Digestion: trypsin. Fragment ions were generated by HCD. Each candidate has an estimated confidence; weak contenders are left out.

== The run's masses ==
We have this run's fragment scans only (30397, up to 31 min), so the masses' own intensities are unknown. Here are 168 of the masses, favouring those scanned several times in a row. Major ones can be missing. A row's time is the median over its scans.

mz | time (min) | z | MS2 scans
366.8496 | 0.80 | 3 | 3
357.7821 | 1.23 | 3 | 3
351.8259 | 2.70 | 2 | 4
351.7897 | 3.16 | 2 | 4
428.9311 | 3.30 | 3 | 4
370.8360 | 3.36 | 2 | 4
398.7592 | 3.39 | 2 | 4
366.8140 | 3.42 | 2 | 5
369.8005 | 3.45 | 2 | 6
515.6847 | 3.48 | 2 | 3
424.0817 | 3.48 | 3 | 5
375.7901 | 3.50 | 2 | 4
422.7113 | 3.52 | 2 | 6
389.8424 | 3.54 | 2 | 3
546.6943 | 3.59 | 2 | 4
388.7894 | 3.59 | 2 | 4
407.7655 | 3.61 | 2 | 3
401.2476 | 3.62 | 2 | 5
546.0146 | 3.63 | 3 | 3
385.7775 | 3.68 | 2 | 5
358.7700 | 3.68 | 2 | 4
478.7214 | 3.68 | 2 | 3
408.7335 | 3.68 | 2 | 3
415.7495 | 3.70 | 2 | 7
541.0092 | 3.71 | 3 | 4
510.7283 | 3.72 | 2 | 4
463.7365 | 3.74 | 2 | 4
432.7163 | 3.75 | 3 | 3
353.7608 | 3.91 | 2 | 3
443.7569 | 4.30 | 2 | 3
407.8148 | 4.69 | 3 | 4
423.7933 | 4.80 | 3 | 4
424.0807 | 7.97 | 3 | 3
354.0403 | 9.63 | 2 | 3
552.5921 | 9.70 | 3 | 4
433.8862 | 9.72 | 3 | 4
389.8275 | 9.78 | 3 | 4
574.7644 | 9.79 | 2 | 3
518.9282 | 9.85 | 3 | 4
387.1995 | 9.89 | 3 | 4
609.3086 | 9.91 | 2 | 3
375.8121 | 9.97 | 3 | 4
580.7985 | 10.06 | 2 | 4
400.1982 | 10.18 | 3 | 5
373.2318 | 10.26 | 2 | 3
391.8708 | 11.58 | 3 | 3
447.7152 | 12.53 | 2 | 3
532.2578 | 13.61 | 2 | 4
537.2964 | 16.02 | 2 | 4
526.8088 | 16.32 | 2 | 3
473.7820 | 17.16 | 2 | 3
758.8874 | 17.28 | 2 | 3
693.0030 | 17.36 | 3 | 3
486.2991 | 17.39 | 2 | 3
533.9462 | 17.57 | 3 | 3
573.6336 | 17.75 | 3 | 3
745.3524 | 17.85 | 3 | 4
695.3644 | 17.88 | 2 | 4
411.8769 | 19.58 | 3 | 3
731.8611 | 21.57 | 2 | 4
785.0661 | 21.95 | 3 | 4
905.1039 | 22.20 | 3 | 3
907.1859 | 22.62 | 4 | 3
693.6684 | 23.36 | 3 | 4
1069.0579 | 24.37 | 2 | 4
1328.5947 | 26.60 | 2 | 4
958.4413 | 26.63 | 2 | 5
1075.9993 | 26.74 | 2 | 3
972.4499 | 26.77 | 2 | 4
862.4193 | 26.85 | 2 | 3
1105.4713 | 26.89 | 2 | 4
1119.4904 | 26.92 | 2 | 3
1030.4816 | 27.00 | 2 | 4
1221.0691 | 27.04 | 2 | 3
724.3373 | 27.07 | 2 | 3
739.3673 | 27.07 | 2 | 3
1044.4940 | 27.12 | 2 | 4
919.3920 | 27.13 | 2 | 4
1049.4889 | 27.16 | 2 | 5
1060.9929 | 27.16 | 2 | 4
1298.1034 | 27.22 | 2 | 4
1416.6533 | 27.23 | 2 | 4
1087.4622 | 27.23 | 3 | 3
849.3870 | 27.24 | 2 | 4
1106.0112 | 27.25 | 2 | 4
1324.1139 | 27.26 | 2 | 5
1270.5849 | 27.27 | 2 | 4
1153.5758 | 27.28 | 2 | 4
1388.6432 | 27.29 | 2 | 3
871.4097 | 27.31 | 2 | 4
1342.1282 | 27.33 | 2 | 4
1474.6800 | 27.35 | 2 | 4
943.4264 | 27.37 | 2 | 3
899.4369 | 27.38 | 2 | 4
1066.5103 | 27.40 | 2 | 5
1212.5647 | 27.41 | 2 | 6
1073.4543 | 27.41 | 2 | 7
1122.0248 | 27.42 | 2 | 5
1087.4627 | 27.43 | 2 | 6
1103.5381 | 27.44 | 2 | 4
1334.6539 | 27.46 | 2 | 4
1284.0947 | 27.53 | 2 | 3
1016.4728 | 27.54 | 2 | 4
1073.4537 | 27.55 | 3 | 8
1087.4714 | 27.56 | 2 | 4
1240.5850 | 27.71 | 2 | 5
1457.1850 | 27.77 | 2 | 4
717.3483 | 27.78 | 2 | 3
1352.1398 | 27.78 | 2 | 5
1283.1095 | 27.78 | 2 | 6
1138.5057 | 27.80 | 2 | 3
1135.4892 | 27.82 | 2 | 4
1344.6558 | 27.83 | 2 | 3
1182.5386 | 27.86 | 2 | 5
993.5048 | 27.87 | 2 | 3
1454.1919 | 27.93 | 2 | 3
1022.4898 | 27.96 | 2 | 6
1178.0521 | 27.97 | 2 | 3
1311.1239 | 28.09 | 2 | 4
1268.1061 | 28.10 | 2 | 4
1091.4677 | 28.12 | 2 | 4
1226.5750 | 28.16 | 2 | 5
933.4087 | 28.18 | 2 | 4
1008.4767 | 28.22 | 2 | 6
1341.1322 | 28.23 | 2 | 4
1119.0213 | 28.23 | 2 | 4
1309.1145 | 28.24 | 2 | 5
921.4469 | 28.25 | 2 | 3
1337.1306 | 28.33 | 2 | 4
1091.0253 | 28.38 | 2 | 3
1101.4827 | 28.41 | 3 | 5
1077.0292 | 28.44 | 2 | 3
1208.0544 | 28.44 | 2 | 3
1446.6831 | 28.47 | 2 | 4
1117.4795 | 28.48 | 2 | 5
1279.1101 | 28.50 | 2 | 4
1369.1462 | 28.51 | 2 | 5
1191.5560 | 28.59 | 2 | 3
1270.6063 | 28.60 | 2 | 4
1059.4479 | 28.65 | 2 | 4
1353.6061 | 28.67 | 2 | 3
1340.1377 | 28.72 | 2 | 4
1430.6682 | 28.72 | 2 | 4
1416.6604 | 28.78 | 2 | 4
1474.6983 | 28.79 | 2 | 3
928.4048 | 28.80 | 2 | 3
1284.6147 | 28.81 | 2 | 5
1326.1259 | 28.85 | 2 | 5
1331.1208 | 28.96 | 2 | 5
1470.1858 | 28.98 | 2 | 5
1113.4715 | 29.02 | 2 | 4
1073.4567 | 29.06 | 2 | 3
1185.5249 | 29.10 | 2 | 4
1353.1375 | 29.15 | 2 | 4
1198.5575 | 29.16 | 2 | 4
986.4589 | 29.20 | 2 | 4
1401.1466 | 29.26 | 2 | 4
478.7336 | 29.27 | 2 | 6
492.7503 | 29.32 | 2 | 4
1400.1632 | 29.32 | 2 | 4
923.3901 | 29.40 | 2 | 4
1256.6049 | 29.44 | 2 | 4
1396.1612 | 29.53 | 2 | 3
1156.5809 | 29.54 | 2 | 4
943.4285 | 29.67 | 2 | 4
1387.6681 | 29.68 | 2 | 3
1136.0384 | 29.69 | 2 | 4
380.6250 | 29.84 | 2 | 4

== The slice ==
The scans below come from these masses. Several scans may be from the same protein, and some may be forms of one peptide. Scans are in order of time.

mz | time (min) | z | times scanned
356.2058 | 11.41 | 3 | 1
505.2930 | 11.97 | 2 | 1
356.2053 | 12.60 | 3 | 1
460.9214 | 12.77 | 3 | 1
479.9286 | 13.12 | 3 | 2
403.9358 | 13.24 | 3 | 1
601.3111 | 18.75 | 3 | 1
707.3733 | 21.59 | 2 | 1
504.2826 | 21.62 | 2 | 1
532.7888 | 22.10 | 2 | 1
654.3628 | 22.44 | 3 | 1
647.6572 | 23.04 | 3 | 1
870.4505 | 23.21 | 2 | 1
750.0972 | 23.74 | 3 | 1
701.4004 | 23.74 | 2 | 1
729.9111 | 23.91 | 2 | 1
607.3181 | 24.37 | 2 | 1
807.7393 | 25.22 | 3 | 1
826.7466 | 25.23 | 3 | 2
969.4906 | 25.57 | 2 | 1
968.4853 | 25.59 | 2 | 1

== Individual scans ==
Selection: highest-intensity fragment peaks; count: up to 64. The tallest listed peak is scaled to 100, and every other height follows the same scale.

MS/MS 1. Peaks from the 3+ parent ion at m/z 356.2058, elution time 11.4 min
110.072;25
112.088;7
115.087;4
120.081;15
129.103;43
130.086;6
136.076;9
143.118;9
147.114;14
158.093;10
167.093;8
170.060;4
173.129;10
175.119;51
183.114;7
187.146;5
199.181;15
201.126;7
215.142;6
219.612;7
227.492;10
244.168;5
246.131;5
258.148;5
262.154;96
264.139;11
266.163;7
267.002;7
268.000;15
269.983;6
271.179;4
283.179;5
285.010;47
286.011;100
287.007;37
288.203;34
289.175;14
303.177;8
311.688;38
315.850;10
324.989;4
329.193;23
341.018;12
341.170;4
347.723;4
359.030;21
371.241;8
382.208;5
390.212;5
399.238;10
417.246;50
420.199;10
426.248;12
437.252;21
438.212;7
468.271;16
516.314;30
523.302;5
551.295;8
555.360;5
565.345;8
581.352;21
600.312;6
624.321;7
What each peak is:
m/z 175.119: y1+
m/z 288.203: y2+
m/z 417.246: y3+
m/z 516.314: y4+
m/z 266.163: b2+
m/z 438.212: b3+
m/z 219.612: b3++
m/z 551.295: b4+
m/z 390.212: b6++
m/z 158.093: y1-NH3+
m/z 271.179: y2-NH3+
m/z 399.238: y3-H2O+
m/z 420.199: b3-H2O+
m/z 523.302: a4+
m/z 110.072: immonium H
m/z 112.088: immonium R-NH3
Proposed sequence: HKD(+57.02)IVELR
Confidence in the match: 65%
Competing matches: H(+57.02)KDIVELR (5%); anything else (30%)
Localization is not certain.

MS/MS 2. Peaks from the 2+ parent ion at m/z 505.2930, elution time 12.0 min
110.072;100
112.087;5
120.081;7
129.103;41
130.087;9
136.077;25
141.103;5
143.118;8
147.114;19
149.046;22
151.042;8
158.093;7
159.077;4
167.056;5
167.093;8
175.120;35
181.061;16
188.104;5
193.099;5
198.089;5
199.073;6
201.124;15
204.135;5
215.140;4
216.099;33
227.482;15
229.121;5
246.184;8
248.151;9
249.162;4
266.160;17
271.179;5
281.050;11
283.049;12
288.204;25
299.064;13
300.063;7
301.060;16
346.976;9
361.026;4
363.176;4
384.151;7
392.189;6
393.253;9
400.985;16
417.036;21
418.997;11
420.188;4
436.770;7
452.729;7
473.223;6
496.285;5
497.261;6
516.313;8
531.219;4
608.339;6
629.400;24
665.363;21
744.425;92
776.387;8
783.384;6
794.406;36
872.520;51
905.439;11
What each peak is:
m/z 175.120: y1+
m/z 288.204: y2+
m/z 516.313: y4+
m/z 629.400: y5+
m/z 744.425: y6+
m/z 872.520: y7+
m/z 436.770: y7++
m/z 266.160: b2+
m/z 158.093: y1-NH3+
m/z 271.179: y2-NH3+
m/z 248.151: b2-H2O+
m/z 363.176: b3-H2O+
m/z 496.285: parent-H2O++
m/z 110.072: immonium H
m/z 112.087: immonium R-NH3
Proposed sequence: HKDIVELR
Confidence in the match: 99%

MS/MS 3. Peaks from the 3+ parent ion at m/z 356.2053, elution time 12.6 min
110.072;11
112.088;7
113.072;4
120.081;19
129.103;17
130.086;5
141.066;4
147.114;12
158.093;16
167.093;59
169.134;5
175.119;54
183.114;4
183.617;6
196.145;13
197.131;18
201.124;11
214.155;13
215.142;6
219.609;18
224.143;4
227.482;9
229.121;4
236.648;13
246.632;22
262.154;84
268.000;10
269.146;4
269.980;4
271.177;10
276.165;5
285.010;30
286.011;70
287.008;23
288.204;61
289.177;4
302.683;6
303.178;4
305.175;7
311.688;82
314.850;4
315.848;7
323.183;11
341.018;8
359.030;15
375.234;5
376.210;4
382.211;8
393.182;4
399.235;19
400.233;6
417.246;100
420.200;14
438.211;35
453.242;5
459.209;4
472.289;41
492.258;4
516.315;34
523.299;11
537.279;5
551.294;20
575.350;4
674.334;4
What each peak is:
m/z 175.119: y1+
m/z 288.204: y2+
m/z 417.246: y3+
m/z 516.315: y4+
m/z 323.183: b2+
m/z 438.211: b3+
m/z 219.609: b3++
m/z 551.294: b4+
m/z 158.093: y1-NH3+
m/z 271.177: y2-NH3+
m/z 399.235: y3-H2O+
m/z 305.175: b2-H2O+
m/z 420.200: b3-H2O+
m/z 167.093: a1+
m/z 523.299: a4+
m/z 110.072: immonium H
m/z 112.088: immonium R-NH3
Proposed sequence: (+57.02)-HKDIVELR
Confidence in the match: 45%
Competing matches: H(+57.02)KDIVELR (25%); anything else (30%)
Localization is not certain.

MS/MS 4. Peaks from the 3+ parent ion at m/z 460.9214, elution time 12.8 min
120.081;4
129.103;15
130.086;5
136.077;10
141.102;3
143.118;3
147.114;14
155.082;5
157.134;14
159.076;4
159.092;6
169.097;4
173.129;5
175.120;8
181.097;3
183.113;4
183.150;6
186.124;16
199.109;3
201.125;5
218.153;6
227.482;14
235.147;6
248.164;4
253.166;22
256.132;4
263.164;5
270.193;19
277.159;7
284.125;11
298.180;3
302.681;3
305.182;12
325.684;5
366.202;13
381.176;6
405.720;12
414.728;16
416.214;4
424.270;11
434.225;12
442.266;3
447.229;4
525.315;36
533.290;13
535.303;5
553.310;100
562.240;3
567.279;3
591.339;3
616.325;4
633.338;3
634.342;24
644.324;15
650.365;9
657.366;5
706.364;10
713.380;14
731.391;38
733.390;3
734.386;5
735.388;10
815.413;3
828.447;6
What each peak is:
m/z 147.114: y1+
m/z 218.153: y2+
m/z 305.182: y3+
m/z 434.225: y4+
m/z 533.290: y5+
m/z 634.342: y6+
m/z 731.391: y7+
m/z 366.202: y7++
m/z 828.447: y8+
m/z 414.728: y8++
m/z 270.193: b2+
m/z 424.270: b4+
m/z 553.310: b5+
m/z 277.159: b5++
m/z 650.365: b6+
m/z 325.684: b6++
m/z 129.103: y1-H2O+
m/z 130.086: y1-NH3+
m/z 201.125: y2-NH3+
m/z 416.214: y4-H2O+
m/z 616.325: y6-H2O+
m/z 713.380: y7-H2O+
m/z 405.720: y8-H2O++
m/z 253.166: b2-NH3+
m/z 175.120: b3-H2O++
m/z 535.303: b5-H2O+
m/z 633.338: b6-NH3+
m/z 525.315: a5+
m/z 155.082: int(PG)
m/z 159.076: int(SA)
m/z 181.097: int(PT-H2O)
m/z 199.109: int(PT)
m/z 284.125: int(PGE)
m/z 381.176: int(PGEP)
Proposed sequence: LRPGEPPTVESAK
Confidence in the match: 99%

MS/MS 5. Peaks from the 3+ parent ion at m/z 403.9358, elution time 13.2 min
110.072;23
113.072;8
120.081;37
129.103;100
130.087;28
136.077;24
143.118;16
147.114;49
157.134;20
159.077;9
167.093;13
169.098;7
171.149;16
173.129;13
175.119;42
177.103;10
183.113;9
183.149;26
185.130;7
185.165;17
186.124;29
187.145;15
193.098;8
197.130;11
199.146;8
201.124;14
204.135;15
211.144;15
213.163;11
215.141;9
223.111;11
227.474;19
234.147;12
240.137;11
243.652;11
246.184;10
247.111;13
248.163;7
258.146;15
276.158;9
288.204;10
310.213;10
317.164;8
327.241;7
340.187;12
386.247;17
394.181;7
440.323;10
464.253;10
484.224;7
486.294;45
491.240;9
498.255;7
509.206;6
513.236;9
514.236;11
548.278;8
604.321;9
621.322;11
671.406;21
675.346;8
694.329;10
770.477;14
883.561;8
What each peak is:
m/z 147.114: y1+
m/z 276.158: y2+
m/z 486.294: y4+
m/z 243.652: y4++
m/z 671.406: y6+
m/z 770.477: y7+
m/z 883.561: y8+
m/z 327.241: b3+
m/z 440.323: b4+
m/z 129.103: y1-H2O+
m/z 130.087: y1-NH3+
m/z 258.146: y2-H2O+
m/z 211.144: b2-NH3+
m/z 310.213: b3-NH3+
m/z 340.187: int(PLE)
Proposed sequence: KVVIVGKPLEK
Confidence in the match: 99%

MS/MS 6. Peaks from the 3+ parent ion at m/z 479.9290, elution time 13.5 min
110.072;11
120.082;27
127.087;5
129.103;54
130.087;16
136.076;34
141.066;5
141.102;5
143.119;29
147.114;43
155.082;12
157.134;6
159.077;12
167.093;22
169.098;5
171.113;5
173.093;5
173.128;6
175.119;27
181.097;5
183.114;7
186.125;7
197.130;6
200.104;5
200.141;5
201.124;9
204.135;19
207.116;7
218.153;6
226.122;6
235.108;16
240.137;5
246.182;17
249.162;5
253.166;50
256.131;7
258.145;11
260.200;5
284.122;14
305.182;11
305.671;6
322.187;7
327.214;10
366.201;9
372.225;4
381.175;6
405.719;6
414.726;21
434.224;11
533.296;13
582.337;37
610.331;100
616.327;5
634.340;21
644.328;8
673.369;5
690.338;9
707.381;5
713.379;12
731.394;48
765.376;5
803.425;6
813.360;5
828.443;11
Relative to scan 4, this peptide measures about 57.02 Da heavier. Shared peaks include scan 4's y3+, y4+, y5+, y6+, y7+, y7++, y8+ and y8++. Moved by the same mass, divided by the ion's charge: scan 4's b2+ to 327.214, b5+ to 610.331, b5++ to 305.671, b6+ to 707.381.
What each peak is:
m/z 147.114: y1+
m/z 218.153: y2+
m/z 305.182: y3+
m/z 434.224: y4+
m/z 533.296: y5+
m/z 634.340: y6+
m/z 731.394: y7+
m/z 366.201: y7++
m/z 828.443: y8+
m/z 414.726: y8++
m/z 171.113: b1+
m/z 327.214: b2+
m/z 610.331: b5+
m/z 305.671: b5++
m/z 707.381: b6+
m/z 129.103: y1-H2O+
m/z 130.087: y1-NH3+
m/z 200.141: y2-H2O+
m/z 201.124: y2-NH3+
m/z 258.145: y5-H2O++
m/z 616.327: y6-H2O+
m/z 713.379: y7-H2O+
m/z 405.719: y8-H2O++
m/z 143.119: a1+
m/z 582.337: a5+
m/z 127.087: int(PG-CO)
m/z 141.066: int(SA-H2O)
m/z 155.082: int(PG)
m/z 159.077: int(SA)
m/z 284.122: int(PGE)
m/z 381.175: int(PGEP)
Proposed sequence: (+57.02)-LRPGEPPTVESAK
Confidence in the match: 75%
Competing matches: LRPGE(+57.02)PPTVESAK (10%); anything else (15%)
Localization is not certain.

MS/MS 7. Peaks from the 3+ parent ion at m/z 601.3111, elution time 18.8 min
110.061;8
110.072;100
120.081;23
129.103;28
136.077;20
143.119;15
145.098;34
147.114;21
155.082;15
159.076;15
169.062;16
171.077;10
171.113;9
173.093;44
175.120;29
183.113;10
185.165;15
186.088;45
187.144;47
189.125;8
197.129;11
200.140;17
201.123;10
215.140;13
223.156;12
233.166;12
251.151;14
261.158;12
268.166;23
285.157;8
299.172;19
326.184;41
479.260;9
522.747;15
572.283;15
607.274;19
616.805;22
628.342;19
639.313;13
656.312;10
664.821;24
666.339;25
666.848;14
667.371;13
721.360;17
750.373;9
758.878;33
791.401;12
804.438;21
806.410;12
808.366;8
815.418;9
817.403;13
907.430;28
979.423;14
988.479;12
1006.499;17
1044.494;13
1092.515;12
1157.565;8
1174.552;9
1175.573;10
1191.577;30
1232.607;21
What each peak is:
m/z 189.125: y2+
m/z 326.184: y3+
m/z 667.371: y6+
m/z 804.438: y7+
m/z 1175.573: y10+
m/z 1232.607: y11+
m/z 616.805: y11++
m/z 666.339: y12++
m/z 758.878: y14++
m/z 815.418: y15++
m/z 173.093: b2+
m/z 171.113: y2-H2O+
m/z 1157.565: y10-H2O+
m/z 721.360: y13-H2O++
m/z 750.373: y14-NH3++
m/z 806.410: y15-H2O++
m/z 155.082: b2-H2O+
m/z 268.166: b3-H2O+
m/z 145.098: a2+
m/z 285.157: int(GQV)
m/z 299.172: int(IGQ)
m/z 479.260: int(HELV)
m/z 110.072: immonium H
Proposed sequence: ATIGQVGNEQHELVHIG
Confidence in the match: 99%

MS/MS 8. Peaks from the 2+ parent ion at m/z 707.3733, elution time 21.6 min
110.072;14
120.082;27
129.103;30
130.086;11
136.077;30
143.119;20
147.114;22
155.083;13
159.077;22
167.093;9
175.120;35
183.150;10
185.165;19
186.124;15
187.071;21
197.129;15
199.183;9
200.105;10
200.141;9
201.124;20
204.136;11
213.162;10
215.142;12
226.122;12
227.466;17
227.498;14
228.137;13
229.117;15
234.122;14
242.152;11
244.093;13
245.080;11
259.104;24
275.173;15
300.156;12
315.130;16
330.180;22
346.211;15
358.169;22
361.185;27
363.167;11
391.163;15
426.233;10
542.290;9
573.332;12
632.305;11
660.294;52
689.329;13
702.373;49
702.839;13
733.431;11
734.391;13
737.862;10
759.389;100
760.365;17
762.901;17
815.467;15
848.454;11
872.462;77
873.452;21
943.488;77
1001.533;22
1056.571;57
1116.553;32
What each peak is:
m/z 175.120: y1+
m/z 361.185: y3+
m/z 660.294: y6+
m/z 943.488: y9+
m/z 1056.571: y10+
m/z 259.104: b3+
m/z 358.169: b4+
m/z 542.290: b6+
m/z 330.180: a4+
Proposed sequence: GSNVLAIVPSN(+0.98)GER
Confidence in the match: 95%

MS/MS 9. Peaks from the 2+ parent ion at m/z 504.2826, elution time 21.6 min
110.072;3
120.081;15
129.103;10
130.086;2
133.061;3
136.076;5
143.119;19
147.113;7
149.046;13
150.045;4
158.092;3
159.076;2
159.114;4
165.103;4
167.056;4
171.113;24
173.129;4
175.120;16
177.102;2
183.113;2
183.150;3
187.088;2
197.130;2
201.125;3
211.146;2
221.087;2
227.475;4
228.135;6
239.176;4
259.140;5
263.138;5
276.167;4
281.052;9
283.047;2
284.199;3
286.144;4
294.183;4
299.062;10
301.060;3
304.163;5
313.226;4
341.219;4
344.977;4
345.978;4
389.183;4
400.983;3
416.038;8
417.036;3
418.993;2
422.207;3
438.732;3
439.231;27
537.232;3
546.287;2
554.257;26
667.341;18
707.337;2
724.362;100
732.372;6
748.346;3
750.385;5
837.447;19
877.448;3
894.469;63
What each peak is:
m/z 175.120: y1+
m/z 276.167: y2+
m/z 439.231: y3+
m/z 554.257: y4+
m/z 667.341: y5+
m/z 724.362: y6+
m/z 837.447: y7+
m/z 894.469: y8+
m/z 171.113: b2+
m/z 284.199: b3+
m/z 341.219: b4+
m/z 158.092: y1-NH3+
m/z 259.140: y2-NH3+
m/z 422.207: y3-NH3+
m/z 537.232: y4-NH3+
m/z 707.337: y6-NH3+
m/z 877.448: y8-NH3+
m/z 438.732: y8-H2O++
m/z 143.119: a2+
m/z 313.226: a4+
m/z 228.135: int(GLG)
m/z 136.076: immonium Y
Proposed sequence: LGLGLDYTR
Confidence in the match: 99%

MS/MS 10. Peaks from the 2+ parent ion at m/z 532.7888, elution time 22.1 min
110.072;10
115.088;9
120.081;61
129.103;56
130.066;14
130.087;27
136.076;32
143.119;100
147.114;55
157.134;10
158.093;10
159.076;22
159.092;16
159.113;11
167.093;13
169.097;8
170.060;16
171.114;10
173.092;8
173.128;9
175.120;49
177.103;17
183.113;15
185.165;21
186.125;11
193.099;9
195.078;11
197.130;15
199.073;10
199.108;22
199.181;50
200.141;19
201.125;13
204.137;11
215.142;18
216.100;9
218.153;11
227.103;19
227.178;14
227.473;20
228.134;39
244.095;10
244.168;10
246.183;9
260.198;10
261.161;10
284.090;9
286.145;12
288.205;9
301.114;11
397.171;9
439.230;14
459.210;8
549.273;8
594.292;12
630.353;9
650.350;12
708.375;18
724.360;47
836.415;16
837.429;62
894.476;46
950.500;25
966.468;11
Against scan 9, the neutral mass is about 57.01 Da heavier. The peaks in common include scan 9's y1+, y3+, y6+ and y8+.
What each peak is:
m/z 175.120: y1+
m/z 439.230: y3+
m/z 724.360: y6+
m/z 894.476: y8+
m/z 171.114: b1+
m/z 228.134: b2+
m/z 158.093: y1-NH3+
m/z 143.119: a1+
m/z 200.141: a2+
m/z 136.076: immonium Y
Proposed sequence: (+57.02)-LGLGLDYTR
Confidence in the match: 85%
Competing matches: anything else (15%)

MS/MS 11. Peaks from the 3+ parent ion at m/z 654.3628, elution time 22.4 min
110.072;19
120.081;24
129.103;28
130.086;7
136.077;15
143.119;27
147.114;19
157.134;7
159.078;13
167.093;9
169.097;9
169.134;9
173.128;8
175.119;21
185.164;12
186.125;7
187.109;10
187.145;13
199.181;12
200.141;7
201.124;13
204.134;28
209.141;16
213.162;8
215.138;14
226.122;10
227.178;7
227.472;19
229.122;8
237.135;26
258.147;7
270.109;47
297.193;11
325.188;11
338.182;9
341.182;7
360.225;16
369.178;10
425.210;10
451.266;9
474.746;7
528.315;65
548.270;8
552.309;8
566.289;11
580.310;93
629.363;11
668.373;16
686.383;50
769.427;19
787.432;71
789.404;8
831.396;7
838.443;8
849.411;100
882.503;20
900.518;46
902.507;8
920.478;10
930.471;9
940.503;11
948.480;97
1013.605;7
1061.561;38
What each peak is:
m/z 147.114: y1+
m/z 204.134: y2+
m/z 360.225: y4+
m/z 528.315: y6+
m/z 629.363: y7+
m/z 686.383: y8+
m/z 787.432: y9+
m/z 900.518: y10+
m/z 1013.605: y11+
m/z 237.135: b2+
m/z 338.182: b3+
m/z 451.266: b4+
m/z 580.310: b5+
m/z 849.411: b8+
m/z 425.210: b8++
m/z 948.480: b9+
m/z 474.746: b9++
m/z 1061.561: b10+
m/z 129.103: y1-H2O+
m/z 130.086: y1-NH3+
m/z 186.125: y2-H2O+
m/z 187.109: y2-NH3+
m/z 668.373: y8-H2O+
m/z 769.427: y9-H2O+
m/z 882.503: y10-H2O+
m/z 831.396: b8-H2O+
m/z 930.471: b9-H2O+
m/z 209.141: a2+
m/z 159.078: int(TG)
m/z 169.097: int(PA)
m/z 173.128: int(VT-CO)
m/z 185.164: int(VI-CO)
m/z 187.145: int(TL-CO)
m/z 199.181: int(IL-CO)
m/z 201.124: int(VT)
m/z 213.162: int(VI)
m/z 215.138: int(TL)
m/z 227.178: int(IL)
m/z 270.109: int(PGD)
m/z 325.188: int(PAGV)
m/z 369.178: int(PGDV)
m/z 110.072: immonium H
Proposed sequence: HVTLEPGDVILTGTPAGVGK
Confidence in the match: 99%

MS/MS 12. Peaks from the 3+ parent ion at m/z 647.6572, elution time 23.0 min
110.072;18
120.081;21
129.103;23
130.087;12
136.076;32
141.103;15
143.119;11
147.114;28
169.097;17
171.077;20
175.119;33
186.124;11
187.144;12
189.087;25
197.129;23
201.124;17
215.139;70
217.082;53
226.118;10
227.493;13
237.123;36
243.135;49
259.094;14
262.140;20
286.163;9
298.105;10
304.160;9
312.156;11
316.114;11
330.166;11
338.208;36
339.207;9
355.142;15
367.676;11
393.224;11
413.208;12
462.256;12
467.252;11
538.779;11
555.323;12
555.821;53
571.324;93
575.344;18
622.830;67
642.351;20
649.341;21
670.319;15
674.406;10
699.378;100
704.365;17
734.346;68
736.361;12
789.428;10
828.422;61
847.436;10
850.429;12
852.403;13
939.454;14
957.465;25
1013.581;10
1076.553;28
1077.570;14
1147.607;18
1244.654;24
What each peak is:
m/z 175.119: y1+
m/z 393.224: y3+
m/z 734.346: y6+
m/z 367.676: y6++
m/z 847.436: y7+
m/z 243.135: b2+
m/z 957.465: b8+
m/z 338.208: b3-H2O+
m/z 413.208: b7-NH3++
m/z 939.454: b8-H2O+
m/z 215.139: a2+
m/z 298.105: int(EDA-H2O)
m/z 316.114: int(EDA)
m/z 110.072: immonium H
m/z 120.081: immonium F
Proposed sequence: EILDGKWDHLPEDAFR
Confidence in the match: 90%

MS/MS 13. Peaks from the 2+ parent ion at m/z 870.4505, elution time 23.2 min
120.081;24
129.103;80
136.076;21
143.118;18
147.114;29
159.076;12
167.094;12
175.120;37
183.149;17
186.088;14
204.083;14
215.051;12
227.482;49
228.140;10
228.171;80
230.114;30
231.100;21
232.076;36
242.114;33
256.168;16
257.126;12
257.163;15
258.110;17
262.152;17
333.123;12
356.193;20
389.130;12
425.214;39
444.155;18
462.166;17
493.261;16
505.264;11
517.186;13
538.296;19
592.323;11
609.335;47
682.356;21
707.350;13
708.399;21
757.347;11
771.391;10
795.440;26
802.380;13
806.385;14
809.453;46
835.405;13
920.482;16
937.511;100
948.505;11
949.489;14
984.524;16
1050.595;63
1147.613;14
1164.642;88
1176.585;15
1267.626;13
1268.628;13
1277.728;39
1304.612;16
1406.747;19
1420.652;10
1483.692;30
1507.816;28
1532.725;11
What each peak is:
m/z 175.120: y1+
m/z 262.152: y2+
m/z 425.214: y3+
m/z 538.296: y4+
m/z 609.335: y5+
m/z 708.399: y6+
m/z 809.453: y7+
m/z 937.511: y8+
m/z 1050.595: y9+
m/z 1164.642: y10+
m/z 1277.728: y11+
m/z 1507.816: y13+
m/z 232.076: b2+
m/z 333.123: b3+
m/z 462.166: b4+
m/z 802.380: b7+
m/z 920.482: y8-NH3+
m/z 1147.613: y10-NH3+
m/z 444.155: b4-H2O+
m/z 204.083: a2+
m/z 230.114: int(QT)
m/z 231.100: int(TE)
m/z 356.193: int(NIQ)
m/z 136.076: immonium Y
Proposed sequence: AC(+57.02)TELNIQTVAIYSR with an M+1 precursor
Confidence in the match: 99%

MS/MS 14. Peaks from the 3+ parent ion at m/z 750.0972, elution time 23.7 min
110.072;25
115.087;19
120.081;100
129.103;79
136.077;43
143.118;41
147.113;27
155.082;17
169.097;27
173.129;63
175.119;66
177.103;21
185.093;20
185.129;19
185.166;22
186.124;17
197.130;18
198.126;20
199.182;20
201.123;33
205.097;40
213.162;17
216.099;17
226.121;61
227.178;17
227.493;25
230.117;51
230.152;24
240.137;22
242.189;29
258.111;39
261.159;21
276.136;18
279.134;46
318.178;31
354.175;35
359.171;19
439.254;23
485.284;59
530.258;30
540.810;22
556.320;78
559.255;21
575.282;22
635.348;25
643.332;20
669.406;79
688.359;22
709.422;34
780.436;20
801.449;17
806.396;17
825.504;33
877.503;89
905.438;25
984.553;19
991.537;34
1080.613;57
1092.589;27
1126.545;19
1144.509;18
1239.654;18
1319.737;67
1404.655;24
What each peak is:
m/z 175.119: y1+
m/z 186.124: y3++
m/z 485.284: y5+
m/z 556.320: y6+
m/z 669.406: y7+
m/z 825.504: y9+
m/z 1080.613: y12+
m/z 540.810: y12++
m/z 1319.737: y15+
m/z 205.097: b2+
m/z 276.136: b3+
m/z 575.282: b6+
m/z 688.359: b7+
m/z 801.449: b8+
m/z 177.103: a2+
m/z 216.099: int(GTG)
m/z 240.137: int(PAA)
m/z 258.111: int(AGE)
m/z 120.081: immonium F
Proposed sequence: FGAGEILIKPAAPGTGVIAGGPVR
Confidence in the match: 99%

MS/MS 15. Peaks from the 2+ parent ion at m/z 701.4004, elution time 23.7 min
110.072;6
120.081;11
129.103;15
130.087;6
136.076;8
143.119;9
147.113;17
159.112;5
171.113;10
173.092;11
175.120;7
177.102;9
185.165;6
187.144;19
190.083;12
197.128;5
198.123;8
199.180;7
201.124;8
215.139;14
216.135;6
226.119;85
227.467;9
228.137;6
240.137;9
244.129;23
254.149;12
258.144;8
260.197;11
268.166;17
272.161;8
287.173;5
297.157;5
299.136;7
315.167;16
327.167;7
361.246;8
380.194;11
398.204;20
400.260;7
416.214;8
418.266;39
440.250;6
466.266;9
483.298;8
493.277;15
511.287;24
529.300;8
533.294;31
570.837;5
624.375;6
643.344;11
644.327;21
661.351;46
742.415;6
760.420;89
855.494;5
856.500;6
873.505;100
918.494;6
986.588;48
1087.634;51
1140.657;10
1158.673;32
What each peak is:
m/z 147.113: y1+
m/z 260.197: y2+
m/z 361.246: y3+
m/z 418.266: y4+
m/z 533.294: y5+
m/z 661.351: y6+
m/z 760.420: y7+
m/z 873.505: y8+
m/z 986.588: y9+
m/z 1087.634: y10+
m/z 1158.673: y11+
m/z 244.129: b3+
m/z 315.167: b4+
m/z 416.214: b5+
m/z 529.300: b6+
m/z 129.103: y1-H2O+
m/z 130.087: y1-NH3+
m/z 400.260: y4-H2O+
m/z 643.344: y6-H2O+
m/z 644.327: y6-NH3+
m/z 742.415: y7-H2O+
m/z 855.494: y8-H2O+
m/z 1140.657: y11-H2O+
m/z 570.837: y11-H2O++
m/z 226.119: b3-H2O+
m/z 297.157: b4-H2O+
m/z 398.204: b5-H2O+
m/z 511.287: b6-H2O+
m/z 624.375: b7-H2O+
m/z 216.135: a3+
m/z 287.173: a4+
m/z 143.119: int(VA-CO)
m/z 171.113: int(VA)
m/z 173.092: int(AT)
m/z 187.144: int(TL-CO)
m/z 197.128: int(TL-H2O)
m/z 215.139: int(TL)
m/z 228.137: int(VQ)
m/z 254.149: int(VAT-H2O)
m/z 258.144: int(SVA)
m/z 272.161: int(VAT)
Proposed sequence: GSVATLLVQDGTLK
Confidence in the match: 99%

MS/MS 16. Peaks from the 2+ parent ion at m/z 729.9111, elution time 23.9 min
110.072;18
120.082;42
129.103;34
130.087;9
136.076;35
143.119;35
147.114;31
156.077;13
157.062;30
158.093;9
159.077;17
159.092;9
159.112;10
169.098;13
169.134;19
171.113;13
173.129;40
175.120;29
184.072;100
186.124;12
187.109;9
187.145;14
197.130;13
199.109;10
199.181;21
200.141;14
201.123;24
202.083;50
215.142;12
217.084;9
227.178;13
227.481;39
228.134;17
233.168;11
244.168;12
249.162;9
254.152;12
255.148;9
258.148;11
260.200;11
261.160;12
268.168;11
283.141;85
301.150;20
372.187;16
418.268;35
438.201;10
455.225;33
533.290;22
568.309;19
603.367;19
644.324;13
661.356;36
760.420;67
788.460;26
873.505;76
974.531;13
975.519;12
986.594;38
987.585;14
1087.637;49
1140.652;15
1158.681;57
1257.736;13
Relative to scan 15, the neutral mass is about 57.02 Da heavier. Shared peaks include scan 15's y4+, y5+, y6+, y7+, y8+, y9+, y10+ and y11+. Shifted by that mass: scan 15's b3+ to 301.150, b4+ to 372.187.
What each peak is:
m/z 147.114: y1+
m/z 260.200: y2+
m/z 418.268: y4+
m/z 533.290: y5+
m/z 661.356: y6+
m/z 760.420: y7+
m/z 873.505: y8+
m/z 986.594: y9+
m/z 1087.637: y10+
m/z 1158.681: y11+
m/z 1257.736: y12+
m/z 202.083: b2+
m/z 301.150: b3+
m/z 372.187: b4+
m/z 129.103: y1-H2O+
m/z 130.087: y1-NH3+
m/z 644.324: y6-NH3+
m/z 1140.652: y11-H2O+
m/z 184.072: b2-H2O+
m/z 283.141: b3-H2O+
m/z 455.225: b5-H2O+
m/z 568.309: b6-H2O+
m/z 143.119: int(VA-CO)
m/z 159.077: int(GT)
m/z 159.112: int(SV-CO)
m/z 169.098: int(SV-H2O)
m/z 171.113: int(VA)
m/z 187.109: int(SV)
m/z 199.181: int(LL-CO)
m/z 200.141: int(VQ-CO)
m/z 227.178: int(LL)
m/z 228.134: int(VQ)
m/z 258.148: int(SVA)
Proposed sequence: (+57.02)-GSVATLLVQDGTLK
Confidence in the match: 65%
Competing matches: anything else (35%)

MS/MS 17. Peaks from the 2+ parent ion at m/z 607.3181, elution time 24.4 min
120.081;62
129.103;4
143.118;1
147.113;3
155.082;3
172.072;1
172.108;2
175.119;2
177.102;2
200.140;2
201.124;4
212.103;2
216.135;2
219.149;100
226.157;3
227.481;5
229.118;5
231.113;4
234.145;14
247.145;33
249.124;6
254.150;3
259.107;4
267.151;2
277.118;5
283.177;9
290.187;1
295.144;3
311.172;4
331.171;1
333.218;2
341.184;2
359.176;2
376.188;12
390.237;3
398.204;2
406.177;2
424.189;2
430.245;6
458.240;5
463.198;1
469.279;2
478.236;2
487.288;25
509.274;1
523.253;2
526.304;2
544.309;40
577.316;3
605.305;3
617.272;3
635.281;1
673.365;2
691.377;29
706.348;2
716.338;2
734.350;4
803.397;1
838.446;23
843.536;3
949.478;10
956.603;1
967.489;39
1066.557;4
What each peak is:
m/z 147.113: y1+
m/z 234.145: y2+
m/z 333.218: y3+
m/z 390.237: y4+
m/z 487.288: y5+
m/z 544.309: y6+
m/z 691.377: y7+
m/z 838.446: y8+
m/z 967.489: y9+
m/z 1066.557: y10+
m/z 247.145: b2+
m/z 376.188: b3+
m/z 523.253: b4+
m/z 129.103: y1-H2O+
m/z 216.135: y2-H2O+
m/z 469.279: y5-H2O+
m/z 526.304: y6-H2O+
m/z 673.365: y7-H2O+
m/z 949.478: y9-H2O+
m/z 219.149: a2+
m/z 155.082: int(GP)
m/z 201.124: int(VE-CO)
m/z 212.103: int(GPG)
m/z 229.118: int(VE)
m/z 249.124: int(EF-CO)
m/z 254.150: int(PGV)
m/z 259.107: int(EF-H2O)
m/z 267.151: int(FF-CO)
m/z 277.118: int(EF)
m/z 295.144: int(FF)
m/z 311.172: int(GPGV)
m/z 341.184: int(PGVS)
m/z 406.177: int(EFF-H2O)
m/z 424.189: int(EFF)
m/z 120.081: immonium F
Proposed sequence: FVEFFGPGVSK
Confidence in the match: 99%

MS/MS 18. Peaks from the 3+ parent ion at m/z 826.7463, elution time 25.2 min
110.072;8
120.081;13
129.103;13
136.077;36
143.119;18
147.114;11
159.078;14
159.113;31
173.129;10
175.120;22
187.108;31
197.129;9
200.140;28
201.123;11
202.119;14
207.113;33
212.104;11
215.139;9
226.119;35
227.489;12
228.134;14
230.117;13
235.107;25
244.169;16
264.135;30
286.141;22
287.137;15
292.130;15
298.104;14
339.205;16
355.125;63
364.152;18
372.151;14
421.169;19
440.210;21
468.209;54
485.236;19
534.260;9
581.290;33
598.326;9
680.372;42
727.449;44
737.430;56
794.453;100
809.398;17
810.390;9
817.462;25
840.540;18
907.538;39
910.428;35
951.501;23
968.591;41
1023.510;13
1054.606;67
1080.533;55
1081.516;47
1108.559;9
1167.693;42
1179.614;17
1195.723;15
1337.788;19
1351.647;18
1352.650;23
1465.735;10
What each peak is: -
Proposed sequence: no confident match

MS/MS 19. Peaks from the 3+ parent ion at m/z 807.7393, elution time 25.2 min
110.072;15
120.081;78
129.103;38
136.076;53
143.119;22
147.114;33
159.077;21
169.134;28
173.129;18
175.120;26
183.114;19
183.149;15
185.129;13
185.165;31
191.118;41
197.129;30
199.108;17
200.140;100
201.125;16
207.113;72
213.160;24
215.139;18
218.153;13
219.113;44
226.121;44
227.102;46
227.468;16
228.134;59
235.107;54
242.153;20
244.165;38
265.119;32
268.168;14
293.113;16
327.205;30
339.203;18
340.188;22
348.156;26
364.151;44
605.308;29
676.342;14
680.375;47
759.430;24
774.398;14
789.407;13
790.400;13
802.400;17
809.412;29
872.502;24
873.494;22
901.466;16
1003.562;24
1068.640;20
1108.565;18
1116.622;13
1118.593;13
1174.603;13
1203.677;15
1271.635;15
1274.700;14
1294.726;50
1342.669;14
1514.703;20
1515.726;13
What each peak is:
m/z 147.114: y1+
m/z 218.153: y2+
m/z 680.375: y6+
m/z 809.412: y7+
m/z 1108.565: y10+
m/z 1271.635: y11+
m/z 1342.669: y12+
m/z 235.107: b2+
m/z 364.151: b3+
m/z 129.103: y1-H2O+
m/z 200.140: y2-H2O+
m/z 201.125: y2-NH3+
m/z 207.113: a2+
m/z 339.203: int(LPQ)
m/z 340.188: int(ELP)
m/z 110.072: immonium H
m/z 136.076: immonium Y
Proposed sequence: AYELPQLTYAYDALEPHIDAK
Confidence in the match: 90%

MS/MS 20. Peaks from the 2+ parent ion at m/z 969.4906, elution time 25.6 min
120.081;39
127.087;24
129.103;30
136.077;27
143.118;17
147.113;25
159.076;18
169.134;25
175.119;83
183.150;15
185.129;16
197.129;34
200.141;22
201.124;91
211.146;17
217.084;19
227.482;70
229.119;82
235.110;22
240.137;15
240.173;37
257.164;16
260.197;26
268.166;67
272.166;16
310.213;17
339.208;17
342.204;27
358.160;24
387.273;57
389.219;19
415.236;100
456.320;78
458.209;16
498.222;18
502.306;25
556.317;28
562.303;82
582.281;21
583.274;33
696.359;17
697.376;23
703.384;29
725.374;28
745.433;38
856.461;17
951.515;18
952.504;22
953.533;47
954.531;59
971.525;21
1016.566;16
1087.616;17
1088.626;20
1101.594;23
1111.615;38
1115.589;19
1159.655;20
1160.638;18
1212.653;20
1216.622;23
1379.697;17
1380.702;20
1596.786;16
What each peak is:
m/z 147.113: y1+
m/z 260.197: y2+
m/z 456.320: y4+
m/z 953.533: y9+
m/z 229.119: b2+
m/z 342.204: b3+
m/z 129.103: y1-H2O+
m/z 201.124: a2+
m/z 310.213: int(IPV)
m/z 498.222: int(PGDDI)
m/z 120.081: immonium F
m/z 136.077: immonium Y
m/z 954.531: y9+ isotope
Proposed sequence: DLLSEYDFPGDDIPVIK with an M+2 precursor
Confidence in the match: 90%

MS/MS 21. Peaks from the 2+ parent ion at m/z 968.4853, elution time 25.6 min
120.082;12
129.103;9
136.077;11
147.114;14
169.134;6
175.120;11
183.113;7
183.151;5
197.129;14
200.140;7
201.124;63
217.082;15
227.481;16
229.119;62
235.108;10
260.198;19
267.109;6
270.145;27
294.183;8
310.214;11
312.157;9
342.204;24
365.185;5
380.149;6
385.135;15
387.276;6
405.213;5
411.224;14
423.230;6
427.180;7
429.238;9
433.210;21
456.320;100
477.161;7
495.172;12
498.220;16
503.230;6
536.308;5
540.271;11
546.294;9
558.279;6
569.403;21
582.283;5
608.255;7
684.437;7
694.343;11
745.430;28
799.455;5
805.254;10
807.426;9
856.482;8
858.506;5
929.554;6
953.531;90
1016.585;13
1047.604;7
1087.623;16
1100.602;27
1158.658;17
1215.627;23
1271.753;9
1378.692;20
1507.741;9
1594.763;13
What each peak is:
m/z 147.114: y1+
m/z 260.198: y2+
m/z 456.320: y4+
m/z 569.403: y5+
m/z 684.437: y6+
m/z 799.455: y7+
m/z 856.482: y8+
m/z 953.531: y9+
m/z 1100.602: y10+
m/z 1215.627: y11+
m/z 1378.692: y12+
m/z 1507.741: y13+
m/z 1594.763: y14+
m/z 229.119: b2+
m/z 342.204: b3+
m/z 429.238: b4+
m/z 558.279: b5+
m/z 129.103: y1-H2O+
m/z 411.224: b4-H2O+
m/z 540.271: b5-H2O+
m/z 201.124: a2+
m/z 169.134: int(PV-CO)
m/z 197.129: int(PV)
m/z 217.082: int(SE)
m/z 310.214: int(IPV)
m/z 380.149: int(SEY)
m/z 385.135: int(PGDD)
m/z 495.172: int(SEYD)
m/z 498.220: int(PGDDI)
m/z 120.082: immonium F
m/z 136.077: immonium Y
Proposed sequence: DLLSEYDFPGDDIPVIK
Confidence in the match: 99%

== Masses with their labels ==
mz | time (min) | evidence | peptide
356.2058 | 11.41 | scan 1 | HKD(+57.02)IVELR (uncertain)
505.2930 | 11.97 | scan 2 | HKDIVELR
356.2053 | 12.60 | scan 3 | (+57.02)-HKDIVELR (only a guess)
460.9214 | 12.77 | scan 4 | LRPGEPPTVESAK
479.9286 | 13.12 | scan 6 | (+57.02)-LRPGEPPTVESAK (site uncertain)
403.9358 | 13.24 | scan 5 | KVVIVGKPLEK
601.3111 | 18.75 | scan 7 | ATIGQVGNEQHELVHIG
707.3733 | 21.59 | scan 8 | GSNVLAIVPSN(+0.98)GER
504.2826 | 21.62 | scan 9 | LGLGLDYTR
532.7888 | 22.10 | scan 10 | (+57.02)-LGLGLDYTR
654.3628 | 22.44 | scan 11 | HVTLEPGDVILTGTPAGVGK
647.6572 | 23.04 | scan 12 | EILDGKWDHLPEDAFR
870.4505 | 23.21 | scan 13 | AC(+57.02)TELNIQTVAIYSR with an M+1 precursor
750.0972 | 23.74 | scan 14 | FGAGEILIKPAAPGTGVIAGGPVR
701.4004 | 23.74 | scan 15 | GSVATLLVQDGTLK
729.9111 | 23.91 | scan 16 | (+57.02)-GSVATLLVQDGTLK (uncertain)
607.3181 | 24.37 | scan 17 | FVEFFGPGVSK
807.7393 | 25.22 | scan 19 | AYELPQLTYAYDALEPHIDAK
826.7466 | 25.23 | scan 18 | unassigned
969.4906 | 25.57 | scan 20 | DLLSEYDFPGDDIPVIK with an M+2 precursor
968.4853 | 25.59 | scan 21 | DLLSEYDFPGDDIPVIK